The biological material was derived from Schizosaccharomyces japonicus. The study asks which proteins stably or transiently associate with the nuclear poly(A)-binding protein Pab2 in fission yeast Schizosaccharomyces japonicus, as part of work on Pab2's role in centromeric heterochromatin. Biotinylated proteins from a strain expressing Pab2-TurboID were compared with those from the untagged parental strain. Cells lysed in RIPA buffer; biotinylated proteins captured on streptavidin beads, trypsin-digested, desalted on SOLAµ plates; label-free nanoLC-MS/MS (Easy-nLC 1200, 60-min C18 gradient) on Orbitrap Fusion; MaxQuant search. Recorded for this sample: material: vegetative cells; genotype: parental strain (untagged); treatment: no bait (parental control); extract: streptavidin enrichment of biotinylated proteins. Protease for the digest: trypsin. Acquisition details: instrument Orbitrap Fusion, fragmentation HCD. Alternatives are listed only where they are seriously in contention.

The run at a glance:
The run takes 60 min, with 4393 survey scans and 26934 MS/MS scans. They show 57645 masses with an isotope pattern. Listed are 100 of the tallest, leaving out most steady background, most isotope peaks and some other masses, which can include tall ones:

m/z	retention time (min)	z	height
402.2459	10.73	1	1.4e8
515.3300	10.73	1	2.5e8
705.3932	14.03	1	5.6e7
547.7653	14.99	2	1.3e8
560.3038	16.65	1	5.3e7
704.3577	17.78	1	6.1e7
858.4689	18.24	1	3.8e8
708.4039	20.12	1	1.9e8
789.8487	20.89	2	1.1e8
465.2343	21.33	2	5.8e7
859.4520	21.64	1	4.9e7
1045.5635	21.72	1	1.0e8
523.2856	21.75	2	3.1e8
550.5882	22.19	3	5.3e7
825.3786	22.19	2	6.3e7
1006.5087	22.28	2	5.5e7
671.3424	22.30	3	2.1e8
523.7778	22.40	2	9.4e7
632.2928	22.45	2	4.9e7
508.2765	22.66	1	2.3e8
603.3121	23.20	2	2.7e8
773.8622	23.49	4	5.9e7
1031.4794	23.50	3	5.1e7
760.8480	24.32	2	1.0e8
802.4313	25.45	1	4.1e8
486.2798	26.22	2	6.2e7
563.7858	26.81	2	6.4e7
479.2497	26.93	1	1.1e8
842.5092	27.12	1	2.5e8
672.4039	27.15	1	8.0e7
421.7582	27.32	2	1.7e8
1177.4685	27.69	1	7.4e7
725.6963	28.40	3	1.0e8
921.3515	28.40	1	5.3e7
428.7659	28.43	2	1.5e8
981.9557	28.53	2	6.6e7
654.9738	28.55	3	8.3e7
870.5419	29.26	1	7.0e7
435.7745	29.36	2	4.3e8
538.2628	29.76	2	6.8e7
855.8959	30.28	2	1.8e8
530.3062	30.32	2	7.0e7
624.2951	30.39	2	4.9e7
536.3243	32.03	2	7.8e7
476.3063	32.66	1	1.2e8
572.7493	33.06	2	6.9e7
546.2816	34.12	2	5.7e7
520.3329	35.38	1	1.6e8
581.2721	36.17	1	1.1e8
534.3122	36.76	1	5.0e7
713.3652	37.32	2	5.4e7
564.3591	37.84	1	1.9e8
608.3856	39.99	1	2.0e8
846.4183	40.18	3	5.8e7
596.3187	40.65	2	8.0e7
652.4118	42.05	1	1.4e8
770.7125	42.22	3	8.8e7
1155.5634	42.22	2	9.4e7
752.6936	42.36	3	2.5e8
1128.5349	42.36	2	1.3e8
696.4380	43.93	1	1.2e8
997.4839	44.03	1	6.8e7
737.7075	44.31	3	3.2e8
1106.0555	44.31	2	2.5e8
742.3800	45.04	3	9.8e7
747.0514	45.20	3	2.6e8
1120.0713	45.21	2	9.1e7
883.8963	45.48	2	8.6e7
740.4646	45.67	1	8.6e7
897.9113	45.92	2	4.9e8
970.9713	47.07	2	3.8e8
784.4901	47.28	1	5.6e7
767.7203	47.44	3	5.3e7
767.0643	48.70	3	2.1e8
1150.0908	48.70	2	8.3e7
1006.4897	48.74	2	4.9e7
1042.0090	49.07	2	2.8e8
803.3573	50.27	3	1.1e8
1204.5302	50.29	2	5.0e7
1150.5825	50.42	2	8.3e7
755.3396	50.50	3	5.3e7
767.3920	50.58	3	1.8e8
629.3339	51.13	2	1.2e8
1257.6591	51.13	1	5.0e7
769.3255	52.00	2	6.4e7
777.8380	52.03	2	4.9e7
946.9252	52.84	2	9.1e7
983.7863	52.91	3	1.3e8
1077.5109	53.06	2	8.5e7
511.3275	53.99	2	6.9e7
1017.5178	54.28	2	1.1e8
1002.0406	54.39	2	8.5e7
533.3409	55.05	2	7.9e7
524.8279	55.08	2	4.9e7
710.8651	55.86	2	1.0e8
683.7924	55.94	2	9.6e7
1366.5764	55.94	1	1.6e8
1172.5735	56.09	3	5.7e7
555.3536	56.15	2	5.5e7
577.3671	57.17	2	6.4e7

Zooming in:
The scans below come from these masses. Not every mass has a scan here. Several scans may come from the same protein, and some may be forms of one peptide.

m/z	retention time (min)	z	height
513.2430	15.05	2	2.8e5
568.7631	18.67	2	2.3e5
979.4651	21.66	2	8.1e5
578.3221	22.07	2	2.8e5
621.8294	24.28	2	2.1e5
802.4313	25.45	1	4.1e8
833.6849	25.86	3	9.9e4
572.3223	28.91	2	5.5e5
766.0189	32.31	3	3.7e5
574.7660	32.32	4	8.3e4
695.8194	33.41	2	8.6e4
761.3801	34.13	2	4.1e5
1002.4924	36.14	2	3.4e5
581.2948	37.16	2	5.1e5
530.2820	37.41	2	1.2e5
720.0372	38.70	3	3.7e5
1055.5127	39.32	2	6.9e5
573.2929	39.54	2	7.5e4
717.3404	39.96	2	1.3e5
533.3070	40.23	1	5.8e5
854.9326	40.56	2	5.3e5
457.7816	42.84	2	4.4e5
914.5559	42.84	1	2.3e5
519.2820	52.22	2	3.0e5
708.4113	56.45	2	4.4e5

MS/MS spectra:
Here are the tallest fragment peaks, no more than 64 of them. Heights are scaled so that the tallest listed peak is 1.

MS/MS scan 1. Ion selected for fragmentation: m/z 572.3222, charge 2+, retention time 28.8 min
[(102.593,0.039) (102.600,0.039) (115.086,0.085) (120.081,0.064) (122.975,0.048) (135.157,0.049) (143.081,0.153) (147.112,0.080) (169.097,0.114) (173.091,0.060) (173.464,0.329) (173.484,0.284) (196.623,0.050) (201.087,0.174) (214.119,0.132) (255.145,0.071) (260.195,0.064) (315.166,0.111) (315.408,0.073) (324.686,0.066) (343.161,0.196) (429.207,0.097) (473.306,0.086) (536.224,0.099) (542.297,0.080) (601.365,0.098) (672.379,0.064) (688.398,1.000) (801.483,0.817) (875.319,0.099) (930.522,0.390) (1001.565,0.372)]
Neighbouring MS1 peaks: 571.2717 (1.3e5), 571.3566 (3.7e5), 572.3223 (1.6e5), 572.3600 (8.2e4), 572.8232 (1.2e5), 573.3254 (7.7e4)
Annotated peaks: 147.112 = y1 | 260.195 = y2 | 473.306 = y4 | 601.365 = y5 | 688.398 = y6 | 801.483 = y7 | 930.522 = y8 | 1001.565 = y9 | 143.081 = b2 | 214.119 = b3 | 343.161 = b4 | 115.086 = a2 | 315.166 = a4 | 173.091 = int AE-CO | 201.087 = int AE | 429.207 = int SQNV
Peptide matches:
1. AAAEISQNVLK (very strong, 99%)

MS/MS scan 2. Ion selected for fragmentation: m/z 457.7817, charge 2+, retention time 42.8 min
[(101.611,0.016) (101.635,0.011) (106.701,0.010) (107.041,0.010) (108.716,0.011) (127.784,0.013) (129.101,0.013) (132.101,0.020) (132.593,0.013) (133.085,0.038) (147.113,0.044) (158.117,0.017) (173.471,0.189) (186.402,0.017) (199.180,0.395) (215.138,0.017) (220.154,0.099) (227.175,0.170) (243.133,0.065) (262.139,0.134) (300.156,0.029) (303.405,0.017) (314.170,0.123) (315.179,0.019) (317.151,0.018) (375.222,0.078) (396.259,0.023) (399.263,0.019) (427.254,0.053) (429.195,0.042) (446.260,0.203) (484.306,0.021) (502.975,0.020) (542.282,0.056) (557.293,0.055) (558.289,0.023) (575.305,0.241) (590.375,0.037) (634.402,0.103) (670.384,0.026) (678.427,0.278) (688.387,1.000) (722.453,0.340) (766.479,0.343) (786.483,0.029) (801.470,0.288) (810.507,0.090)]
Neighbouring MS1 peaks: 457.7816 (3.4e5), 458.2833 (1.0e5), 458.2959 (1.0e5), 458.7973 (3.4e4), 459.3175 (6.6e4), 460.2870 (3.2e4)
Annotated peaks: 147.113 = y1 | 262.139 = y2 | 375.222 = y3 | 446.260 = y4 | 575.305 = y5 | 688.387 = y6 | 801.470 = y7 | 227.175 = b2 | 129.101 = y1-H2O | 557.293 = y5-H2O | 199.180 = a2 | 215.138 = int LE-CO | 243.133 = int LE | 300.156 = int ALD | 314.170 = int LEA | 427.254 = int LLEA | 429.195 = int EALD
Peptide matches:
1. LLLEALDK (very strong, 99%)

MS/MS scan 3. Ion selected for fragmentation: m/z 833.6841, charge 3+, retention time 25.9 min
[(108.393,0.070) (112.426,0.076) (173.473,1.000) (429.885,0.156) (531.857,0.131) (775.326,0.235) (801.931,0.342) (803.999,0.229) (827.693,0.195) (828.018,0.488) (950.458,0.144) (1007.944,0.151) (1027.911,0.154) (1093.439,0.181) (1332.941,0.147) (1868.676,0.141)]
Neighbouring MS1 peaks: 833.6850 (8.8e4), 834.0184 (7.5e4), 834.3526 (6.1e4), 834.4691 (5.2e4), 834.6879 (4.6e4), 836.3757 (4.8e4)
Annotated peaks: none
Peptide matches: unidentified

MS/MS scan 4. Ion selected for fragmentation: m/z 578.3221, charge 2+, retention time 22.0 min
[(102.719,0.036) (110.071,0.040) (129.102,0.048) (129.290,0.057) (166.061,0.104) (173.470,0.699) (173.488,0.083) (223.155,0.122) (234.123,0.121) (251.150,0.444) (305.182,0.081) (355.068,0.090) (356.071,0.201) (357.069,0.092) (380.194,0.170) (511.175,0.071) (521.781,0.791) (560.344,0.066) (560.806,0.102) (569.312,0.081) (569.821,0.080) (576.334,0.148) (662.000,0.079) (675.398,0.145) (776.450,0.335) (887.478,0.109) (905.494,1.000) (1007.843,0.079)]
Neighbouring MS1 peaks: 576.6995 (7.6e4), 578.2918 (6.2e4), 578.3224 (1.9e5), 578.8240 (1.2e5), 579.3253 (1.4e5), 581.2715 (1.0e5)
Annotated peaks: 305.182 = y3 | 576.334 = y6 | 675.398 = y7 | 776.450 = y8 | 905.494 = y9 | 521.781 = y10++ | 251.150 = b2 | 380.194 = b3 | 129.102 = y1-H2O | 887.478 = y9-H2O | 223.155 = a2 | 569.312 = p-H2O++ | 110.071 = imm(H)
Peptide matches:
1. LHETVASLSAK (very strong, 99%)

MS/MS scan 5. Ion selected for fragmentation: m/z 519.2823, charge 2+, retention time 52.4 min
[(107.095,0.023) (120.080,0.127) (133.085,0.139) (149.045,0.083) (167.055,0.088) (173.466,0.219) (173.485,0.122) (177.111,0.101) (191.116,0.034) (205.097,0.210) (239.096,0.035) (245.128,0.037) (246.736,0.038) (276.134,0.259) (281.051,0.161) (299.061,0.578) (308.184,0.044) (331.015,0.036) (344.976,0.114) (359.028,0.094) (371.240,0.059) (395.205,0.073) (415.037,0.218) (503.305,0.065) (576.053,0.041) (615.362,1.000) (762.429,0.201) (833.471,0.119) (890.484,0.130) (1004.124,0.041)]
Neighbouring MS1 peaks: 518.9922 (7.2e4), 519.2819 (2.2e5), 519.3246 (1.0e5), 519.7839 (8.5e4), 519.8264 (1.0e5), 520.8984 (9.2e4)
Annotated peaks: 371.240 = y3 | 615.362 = y5 | 308.184 = y5++ | 762.429 = y6 | 833.471 = y7 | 890.484 = y8 | 205.097 = b2 | 276.134 = b3 | 245.128 = int FP | 120.080 = imm(F)
Peptide matches:
1. FGAFPFPVR (very strong, 99%)

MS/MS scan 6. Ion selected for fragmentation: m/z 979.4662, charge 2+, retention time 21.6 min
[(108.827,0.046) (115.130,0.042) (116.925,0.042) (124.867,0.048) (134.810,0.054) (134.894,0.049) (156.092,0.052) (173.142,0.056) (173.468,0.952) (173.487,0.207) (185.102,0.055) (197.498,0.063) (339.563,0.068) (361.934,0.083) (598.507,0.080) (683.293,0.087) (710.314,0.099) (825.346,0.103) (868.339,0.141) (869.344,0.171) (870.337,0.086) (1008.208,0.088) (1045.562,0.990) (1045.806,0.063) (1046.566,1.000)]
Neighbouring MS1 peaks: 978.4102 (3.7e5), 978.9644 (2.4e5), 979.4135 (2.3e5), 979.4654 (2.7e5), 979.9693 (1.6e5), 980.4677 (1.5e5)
Annotated peaks: none
Peptide matches: no reliable match

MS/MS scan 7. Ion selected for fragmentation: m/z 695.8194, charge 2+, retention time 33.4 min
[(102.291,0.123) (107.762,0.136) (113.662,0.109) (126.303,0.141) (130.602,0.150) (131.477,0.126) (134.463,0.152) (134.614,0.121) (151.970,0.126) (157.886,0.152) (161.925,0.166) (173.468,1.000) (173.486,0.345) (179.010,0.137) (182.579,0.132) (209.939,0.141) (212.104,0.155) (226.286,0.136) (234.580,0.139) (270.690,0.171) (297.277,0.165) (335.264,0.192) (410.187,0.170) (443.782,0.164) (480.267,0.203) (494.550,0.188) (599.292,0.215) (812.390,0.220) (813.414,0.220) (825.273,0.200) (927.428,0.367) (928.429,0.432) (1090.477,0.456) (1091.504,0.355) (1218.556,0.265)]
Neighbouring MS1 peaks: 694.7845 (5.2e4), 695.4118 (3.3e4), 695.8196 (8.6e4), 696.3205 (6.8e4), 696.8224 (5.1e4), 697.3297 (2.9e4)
Annotated peaks: 599.292 = y5 | 812.390 = y7 | 927.428 = y8 | 1090.477 = y9 | 1218.556 = y11 | 212.104 = b3-H2O | 928.429 = y8 isotope
Peptide matches:
1. ATGAYDNVM[Oxidation]SAFK (strong, 90%)

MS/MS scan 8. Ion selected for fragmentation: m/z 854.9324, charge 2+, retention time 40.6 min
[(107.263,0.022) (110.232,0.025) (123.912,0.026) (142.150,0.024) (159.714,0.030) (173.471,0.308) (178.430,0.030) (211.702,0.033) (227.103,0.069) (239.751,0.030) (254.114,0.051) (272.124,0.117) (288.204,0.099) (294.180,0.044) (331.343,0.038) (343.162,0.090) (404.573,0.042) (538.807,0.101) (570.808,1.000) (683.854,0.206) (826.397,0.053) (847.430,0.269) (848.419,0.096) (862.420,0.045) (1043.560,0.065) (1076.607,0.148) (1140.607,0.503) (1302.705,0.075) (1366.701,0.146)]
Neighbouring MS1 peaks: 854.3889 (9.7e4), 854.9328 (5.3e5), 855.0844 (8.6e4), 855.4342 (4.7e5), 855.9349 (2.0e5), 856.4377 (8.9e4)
Annotated peaks: 288.204 = y2 | 847.430 = y7 | 1043.560 = y9 | 1140.607 = y10 | 570.808 = y10++ | 1366.701 = y12 | 683.854 = y12++ | 272.124 = b3 | 343.162 = b4 | 862.420 = b9 | 1076.607 = y10-CH4SO | 538.807 = y10-CH4SO++ | 1302.705 = y12-CH4SO | 254.114 = b3-H2O | 227.103 = int PE | 294.180 = int PPV
Peptide matches:
1. EAAAPEPPVPSM[Oxidation]IDLR (strong, 90%)

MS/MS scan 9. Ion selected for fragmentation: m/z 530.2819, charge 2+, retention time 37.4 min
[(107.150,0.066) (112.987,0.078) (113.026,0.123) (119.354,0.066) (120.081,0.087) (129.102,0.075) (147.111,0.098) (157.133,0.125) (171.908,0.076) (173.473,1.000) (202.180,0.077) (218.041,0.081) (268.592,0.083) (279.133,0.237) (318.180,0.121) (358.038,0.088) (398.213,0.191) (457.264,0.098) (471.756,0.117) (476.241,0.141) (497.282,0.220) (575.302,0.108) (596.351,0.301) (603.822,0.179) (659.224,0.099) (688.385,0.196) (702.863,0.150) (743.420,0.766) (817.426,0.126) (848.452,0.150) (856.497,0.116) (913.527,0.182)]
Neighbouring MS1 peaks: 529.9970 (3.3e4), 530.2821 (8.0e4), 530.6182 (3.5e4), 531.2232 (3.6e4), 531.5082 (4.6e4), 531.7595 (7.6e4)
Annotated peaks: 147.111 = y1 | 575.302 = y5 | 688.385 = y6 | 817.426 = y7 | 129.102 = y1-H2O
Peptide matches:
1. ELELVDVDK (strong, 90%)
Probably co-isolated: FGIFVVHNK [z=2] - 318.180 = b3 | 398.213 = y3 | 497.282 = y4 | 596.351 = y5 | 743.420 = y6 | 856.497 = y7 | 913.527 = y8

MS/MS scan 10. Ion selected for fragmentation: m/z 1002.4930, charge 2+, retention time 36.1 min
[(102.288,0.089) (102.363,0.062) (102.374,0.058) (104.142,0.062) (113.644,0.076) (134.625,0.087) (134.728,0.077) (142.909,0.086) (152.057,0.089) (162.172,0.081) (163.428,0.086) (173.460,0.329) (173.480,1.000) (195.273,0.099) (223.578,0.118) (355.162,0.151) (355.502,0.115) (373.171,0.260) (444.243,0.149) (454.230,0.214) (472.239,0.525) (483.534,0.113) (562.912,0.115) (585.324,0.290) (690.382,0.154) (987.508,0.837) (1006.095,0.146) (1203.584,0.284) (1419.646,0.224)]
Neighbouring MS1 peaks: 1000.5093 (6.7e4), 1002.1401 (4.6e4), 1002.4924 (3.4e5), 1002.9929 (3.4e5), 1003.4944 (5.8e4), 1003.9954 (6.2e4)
Annotated peaks: 690.382 = y6 | 987.508 = y9 | 1203.584 = y11 | 1419.646 = y13 | 373.171 = b4 | 472.239 = b5 | 585.324 = b6 | 355.162 = b4-H2O | 454.230 = b5-H2O | 444.243 = a5
Peptide matches:
1. N[Deamidated]GTVVITDSEPAENIQSTK (strong, 85%)
2. none of these (very weak, 15%)

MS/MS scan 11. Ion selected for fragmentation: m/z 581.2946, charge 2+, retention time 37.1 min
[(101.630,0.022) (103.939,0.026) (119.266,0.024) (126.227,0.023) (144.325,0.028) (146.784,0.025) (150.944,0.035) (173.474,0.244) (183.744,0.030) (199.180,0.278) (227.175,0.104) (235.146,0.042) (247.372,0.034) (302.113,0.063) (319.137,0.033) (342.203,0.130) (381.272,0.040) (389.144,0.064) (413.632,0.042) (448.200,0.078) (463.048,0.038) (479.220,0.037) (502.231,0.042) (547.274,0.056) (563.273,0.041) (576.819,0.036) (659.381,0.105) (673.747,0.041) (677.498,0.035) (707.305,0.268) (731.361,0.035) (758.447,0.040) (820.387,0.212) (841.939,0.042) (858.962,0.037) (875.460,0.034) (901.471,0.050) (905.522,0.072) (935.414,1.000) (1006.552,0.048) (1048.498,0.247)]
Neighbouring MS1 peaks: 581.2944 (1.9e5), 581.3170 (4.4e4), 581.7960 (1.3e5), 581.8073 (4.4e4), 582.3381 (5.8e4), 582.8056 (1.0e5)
Annotated peaks: 448.200 = y4 | 547.274 = y5 | 707.305 = y6 | 820.387 = y7 | 935.414 = y8 | 1048.498 = y9 | 227.175 = b2 | 342.203 = b3 | 199.180 = a2 | 502.231 = int LDIC[Carbamidomethyl]
Peptide matches:
1. ILDIC[Carbamidomethyl]VEGDK (very strong, 99%)

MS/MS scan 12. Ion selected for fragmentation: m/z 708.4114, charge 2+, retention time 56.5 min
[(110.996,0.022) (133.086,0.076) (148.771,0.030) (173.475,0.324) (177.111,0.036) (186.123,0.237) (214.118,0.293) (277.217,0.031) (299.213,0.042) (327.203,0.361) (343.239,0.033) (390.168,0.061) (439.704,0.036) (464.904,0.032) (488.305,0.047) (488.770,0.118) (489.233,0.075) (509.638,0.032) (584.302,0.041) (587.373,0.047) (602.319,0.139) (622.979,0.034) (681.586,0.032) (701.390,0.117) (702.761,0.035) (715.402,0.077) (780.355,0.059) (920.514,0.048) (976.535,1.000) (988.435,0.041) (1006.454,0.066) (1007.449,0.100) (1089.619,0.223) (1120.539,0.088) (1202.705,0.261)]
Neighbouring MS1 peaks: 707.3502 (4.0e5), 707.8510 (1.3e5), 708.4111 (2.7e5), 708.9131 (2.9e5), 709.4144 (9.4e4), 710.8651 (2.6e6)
Annotated peaks: 488.305 = y4 | 587.373 = y5 | 976.535 = y8 | 488.770 = y8++ | 1089.619 = y9 | 1202.705 = y10 | 214.118 = b2 | 327.203 = b3 | 186.123 = a2 | 390.168 = int PYE | 489.233 = int PYEV | 602.319 = int PYEVL | 701.390 = int PYEVLV
Peptide matches:
1. NVLLPYEVLVEK (strong, 90%)

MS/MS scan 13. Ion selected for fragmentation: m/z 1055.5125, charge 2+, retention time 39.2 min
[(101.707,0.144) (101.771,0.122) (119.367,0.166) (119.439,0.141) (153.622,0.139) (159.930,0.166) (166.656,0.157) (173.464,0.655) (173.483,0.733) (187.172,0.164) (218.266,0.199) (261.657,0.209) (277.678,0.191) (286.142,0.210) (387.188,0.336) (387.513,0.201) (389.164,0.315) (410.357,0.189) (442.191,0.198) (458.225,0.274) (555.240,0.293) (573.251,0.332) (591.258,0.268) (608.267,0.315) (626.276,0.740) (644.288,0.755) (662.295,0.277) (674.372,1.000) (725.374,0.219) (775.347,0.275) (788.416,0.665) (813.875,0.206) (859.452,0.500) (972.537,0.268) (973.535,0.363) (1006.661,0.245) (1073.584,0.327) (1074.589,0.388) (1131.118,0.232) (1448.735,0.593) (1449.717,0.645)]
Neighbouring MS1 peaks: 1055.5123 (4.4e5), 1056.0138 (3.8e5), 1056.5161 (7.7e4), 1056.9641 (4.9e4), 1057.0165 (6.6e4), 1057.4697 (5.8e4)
Annotated peaks: 674.372 = y6 | 788.416 = y7 | 859.452 = y8 | 972.537 = y9 | 1073.584 = y10 | 1448.735 = y13 | 591.258 = b6 | 662.295 = b7 | 286.142 = b3-H2O | 387.188 = b4-H2O | 458.225 = b5-H2O | 573.251 = b6-H2O | 644.288 = b7-H2O | 389.164 = int TTAD | 1074.589 = y10 isotope
Peptide matches:
1. TTTTADAPDYTLANPDTLTK (strong, 90%)

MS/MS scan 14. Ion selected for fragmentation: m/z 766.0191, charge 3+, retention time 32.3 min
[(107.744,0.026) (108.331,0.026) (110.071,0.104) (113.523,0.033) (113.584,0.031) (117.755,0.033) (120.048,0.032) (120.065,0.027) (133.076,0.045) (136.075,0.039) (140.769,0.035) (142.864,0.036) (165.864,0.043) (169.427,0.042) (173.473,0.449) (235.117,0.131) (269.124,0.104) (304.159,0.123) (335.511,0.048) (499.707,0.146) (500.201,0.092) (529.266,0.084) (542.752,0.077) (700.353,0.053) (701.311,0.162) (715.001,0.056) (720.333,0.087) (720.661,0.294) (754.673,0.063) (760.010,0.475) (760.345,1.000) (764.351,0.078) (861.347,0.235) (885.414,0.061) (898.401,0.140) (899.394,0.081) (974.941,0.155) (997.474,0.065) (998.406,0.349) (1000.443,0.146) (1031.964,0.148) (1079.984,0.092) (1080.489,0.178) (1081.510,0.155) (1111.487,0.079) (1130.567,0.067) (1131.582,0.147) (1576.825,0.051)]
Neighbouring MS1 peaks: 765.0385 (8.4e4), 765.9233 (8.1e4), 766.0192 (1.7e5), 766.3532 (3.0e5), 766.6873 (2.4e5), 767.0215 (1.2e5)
Annotated peaks: 529.266 = y5 | 701.311 = y7 | 861.347 = y8 | 998.406 = y9 | 499.707 = y9++ | 1111.487 = y10 | 1079.984 = y20++ | 235.117 = b2 | 898.401 = b8 | 997.474 = b9 | 542.752 = b10++ | 760.010 = p-H2O+++ | 760.345 = p-NH3+++ | 110.071 = imm(H) | 136.075 = imm(Y) | 1080.489 = y20++ isotope
Peptide matches:
1. HPNADSLYVSTIHC[Carbamidomethyl]GDAEGPR (very strong, 99%)

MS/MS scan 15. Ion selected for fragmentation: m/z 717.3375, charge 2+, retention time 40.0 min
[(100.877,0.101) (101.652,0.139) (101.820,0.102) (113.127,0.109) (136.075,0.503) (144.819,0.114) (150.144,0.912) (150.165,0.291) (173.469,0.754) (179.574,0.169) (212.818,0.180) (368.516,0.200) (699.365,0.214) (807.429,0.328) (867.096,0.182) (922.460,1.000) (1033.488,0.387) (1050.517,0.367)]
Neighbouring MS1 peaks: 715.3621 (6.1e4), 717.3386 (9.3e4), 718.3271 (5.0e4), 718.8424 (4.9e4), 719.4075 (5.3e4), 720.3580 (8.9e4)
Annotated peaks: 807.429 = y6 | 922.460 = y7 | 1050.517 = y8 | 1033.488 = y8-NH3 | 136.075 = imm(Y)
Peptide matches:
1. YGYQDNYEILR (strong, 90%)

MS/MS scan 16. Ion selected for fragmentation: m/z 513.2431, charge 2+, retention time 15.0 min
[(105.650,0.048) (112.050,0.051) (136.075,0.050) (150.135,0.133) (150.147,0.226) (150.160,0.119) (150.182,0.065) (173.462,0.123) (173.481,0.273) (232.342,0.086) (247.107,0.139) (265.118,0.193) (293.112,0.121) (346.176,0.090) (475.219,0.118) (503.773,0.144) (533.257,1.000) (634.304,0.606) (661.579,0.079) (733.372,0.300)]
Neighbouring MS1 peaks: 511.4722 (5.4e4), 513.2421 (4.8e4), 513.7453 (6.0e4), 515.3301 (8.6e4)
Annotated peaks: 533.257 = y5 | 634.304 = y6 | 733.372 = y7 | 293.112 = b2 | 475.219 = b4-H2O | 265.118 = a2 | 136.075 = imm(Y)
Peptide matches:
1. EYVTPDSSK (strong, 90%)

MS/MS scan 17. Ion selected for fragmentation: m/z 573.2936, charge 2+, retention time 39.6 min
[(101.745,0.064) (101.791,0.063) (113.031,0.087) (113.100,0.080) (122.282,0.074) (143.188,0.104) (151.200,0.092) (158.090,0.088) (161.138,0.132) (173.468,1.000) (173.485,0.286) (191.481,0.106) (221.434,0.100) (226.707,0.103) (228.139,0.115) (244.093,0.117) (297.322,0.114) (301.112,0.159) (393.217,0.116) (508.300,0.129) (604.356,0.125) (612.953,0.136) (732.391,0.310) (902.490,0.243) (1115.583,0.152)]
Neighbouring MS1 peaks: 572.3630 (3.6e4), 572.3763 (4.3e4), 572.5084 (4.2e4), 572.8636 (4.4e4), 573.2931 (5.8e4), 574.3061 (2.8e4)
Annotated peaks: 732.391 = y6 | 902.490 = y8 | 244.093 = b2 | 301.112 = b3 | 158.090 = y1-NH3
Peptide matches:
1. NEGLTLLDDR (strong, 90%)

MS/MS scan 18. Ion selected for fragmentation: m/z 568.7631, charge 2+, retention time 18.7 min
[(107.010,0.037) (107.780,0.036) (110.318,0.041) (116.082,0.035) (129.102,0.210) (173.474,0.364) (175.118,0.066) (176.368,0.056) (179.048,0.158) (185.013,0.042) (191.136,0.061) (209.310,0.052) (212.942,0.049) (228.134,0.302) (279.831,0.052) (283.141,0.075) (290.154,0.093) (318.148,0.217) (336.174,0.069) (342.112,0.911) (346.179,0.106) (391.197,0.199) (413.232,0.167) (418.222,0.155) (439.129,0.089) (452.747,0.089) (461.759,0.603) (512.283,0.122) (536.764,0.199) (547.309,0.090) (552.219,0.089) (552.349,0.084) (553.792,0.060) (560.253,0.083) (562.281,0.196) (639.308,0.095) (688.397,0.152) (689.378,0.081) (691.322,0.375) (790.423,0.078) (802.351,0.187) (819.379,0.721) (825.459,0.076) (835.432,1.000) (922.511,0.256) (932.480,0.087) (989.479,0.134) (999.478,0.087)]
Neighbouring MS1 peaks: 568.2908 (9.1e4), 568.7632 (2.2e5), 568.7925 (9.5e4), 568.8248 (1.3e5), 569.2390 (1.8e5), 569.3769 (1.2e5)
Annotated peaks: 175.118 = y1 | 562.281 = y4 | 691.322 = y5 | 819.379 = y6 | 932.480 = y7 | 989.479 = y8 | 318.148 = b3 | 802.351 = y6-NH3 | 290.154 = a3 | 536.764 = p-CH4SO++ | 560.253 = p-NH3++
Peptide matches:
1. M[Oxidation]GIQEC[Carbamidomethyl]VQR (very strong, 99%)

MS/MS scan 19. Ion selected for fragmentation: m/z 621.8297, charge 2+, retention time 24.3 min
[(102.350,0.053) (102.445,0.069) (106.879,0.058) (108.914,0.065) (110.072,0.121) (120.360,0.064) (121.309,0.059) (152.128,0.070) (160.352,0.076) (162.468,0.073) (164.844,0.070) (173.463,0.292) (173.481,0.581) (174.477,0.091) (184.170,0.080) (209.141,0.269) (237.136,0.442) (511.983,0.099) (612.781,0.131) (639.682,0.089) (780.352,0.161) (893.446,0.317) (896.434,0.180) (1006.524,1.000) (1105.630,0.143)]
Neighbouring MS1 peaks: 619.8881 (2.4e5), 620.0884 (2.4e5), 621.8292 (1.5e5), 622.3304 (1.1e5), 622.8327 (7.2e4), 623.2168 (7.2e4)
Annotated peaks: 780.352 = y7 | 893.446 = y8 | 1006.524 = y9 | 237.136 = b2 | 896.434 = b8 | 209.141 = a2 | 110.072 = imm(H)
Peptide matches:
1. HVILC[Carbamidomethyl]TGDVTK (strong, 90%)

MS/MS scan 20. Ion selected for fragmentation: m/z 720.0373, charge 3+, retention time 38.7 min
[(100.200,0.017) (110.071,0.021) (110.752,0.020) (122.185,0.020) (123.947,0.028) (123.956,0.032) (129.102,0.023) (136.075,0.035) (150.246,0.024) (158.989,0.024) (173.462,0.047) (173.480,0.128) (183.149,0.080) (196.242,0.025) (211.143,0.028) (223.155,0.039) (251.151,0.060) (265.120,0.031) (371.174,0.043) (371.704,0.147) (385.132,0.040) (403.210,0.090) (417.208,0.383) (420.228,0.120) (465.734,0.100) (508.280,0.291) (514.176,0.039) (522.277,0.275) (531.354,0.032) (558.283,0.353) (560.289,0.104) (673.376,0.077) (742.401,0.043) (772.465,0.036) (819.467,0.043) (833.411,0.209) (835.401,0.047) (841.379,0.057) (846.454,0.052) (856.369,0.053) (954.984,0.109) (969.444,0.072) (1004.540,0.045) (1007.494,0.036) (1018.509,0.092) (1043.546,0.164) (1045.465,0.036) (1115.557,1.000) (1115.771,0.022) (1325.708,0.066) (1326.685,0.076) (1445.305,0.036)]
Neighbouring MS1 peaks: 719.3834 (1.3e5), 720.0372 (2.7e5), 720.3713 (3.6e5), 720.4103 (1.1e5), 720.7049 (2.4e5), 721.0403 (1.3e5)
Annotated peaks: 531.354 = y5 | 846.454 = y8 | 1018.509 = y10 | 1115.557 = y11 | 558.283 = y11++ | 1325.708 = y13 | 251.151 = b2 | 560.289 = b5 | 673.376 = b6 | 833.411 = b7 | 417.208 = b7++ | 465.734 = b8++ | 1043.546 = b9 | 522.277 = b9++ | 129.102 = y1-H2O | 223.155 = a2 | 183.149 = int PI-CO | 211.143 = int PI | 371.174 = int LC[Carbamidomethyl]P | 514.176 = int PGDDE | 110.071 = imm(H)
Peptide matches:
1. HIATHLC[Carbamidomethyl]PIPGDDEASLALK (strong, 90%)

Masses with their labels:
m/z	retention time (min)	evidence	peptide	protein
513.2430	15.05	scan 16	EYVTPDSSK	hsp9
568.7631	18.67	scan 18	M[Oxidation]GIQEC[Carbamidomethyl]VQR	cdb4
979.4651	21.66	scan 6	unknown	-
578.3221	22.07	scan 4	LHETVASLSAK	asc1
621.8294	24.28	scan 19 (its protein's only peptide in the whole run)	HVILC[Carbamidomethyl]TGDVTK	gcs2 (rests on one peptide)
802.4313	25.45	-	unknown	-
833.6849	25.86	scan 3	unknown	-
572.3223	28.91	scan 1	AAAEISQNVLK	cdb4
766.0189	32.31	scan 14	HPNADSLYVSTIHC[Carbamidomethyl]GDAEGPR	asc1
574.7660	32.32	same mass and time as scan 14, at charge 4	HPNADSLYVSTIHC[Carbamidomethyl]GDAEGPR	asc1
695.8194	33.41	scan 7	ATGAYDNVM[Oxidation]SAFK	hsp9
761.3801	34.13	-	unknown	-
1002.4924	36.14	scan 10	N[Deamidated]GTVVITDSEPAENIQSTK	cdb4
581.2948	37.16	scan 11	ILDIC[Carbamidomethyl]VEGDK	cdb4
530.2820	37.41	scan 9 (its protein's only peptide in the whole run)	ELELVDVDK	pmc1 (rests on one peptide)
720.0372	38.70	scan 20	HIATHLC[Carbamidomethyl]PIPGDDEASLALK	cdb4
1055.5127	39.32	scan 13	TTTTADAPDYTLANPDTLTK	cdb4
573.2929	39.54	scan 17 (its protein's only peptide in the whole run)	NEGLTLLDDR	ltv1 (rests on one peptide)
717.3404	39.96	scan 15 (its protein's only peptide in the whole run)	YGYQDNYEILR	cka1 (rests on one peptide)
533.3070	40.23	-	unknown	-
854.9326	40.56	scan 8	EAAAPEPPVPSM[Oxidation]IDLR	asc1
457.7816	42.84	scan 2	LLLEALDK	cdb4
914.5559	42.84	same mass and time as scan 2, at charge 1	LLLEALDK	cdb4
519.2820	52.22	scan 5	FGAFPFPVR	cdb4
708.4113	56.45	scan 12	NVLLPYEVLVEK	cdb4

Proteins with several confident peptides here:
- Scans 1, 2, 5, 10, 11, 12, 13, 18 and 20: 9 peptides of Curved DNA-binding protein Cdb4 (cdb4, B6JVH1). These scans cover residues 7-26, 29-39, 51-68, 89-108, 277-285, 295-315 and 332-350 of its 387 residues.
- Scans 4, 8 and 14: 3 peptides of Cofactor for methionyl-and glutamyl-tRNA synthetase (asc1, B6K1Z9). These scans cover residues 100-110, 223-238 and 248-268 of its 403 residues.
- Scans 7 and 16: 2 peptides of Hsp9-like protein (hsp9, B6JV23). These scans cover residues 15-23 and 33-45 of its 73 residues.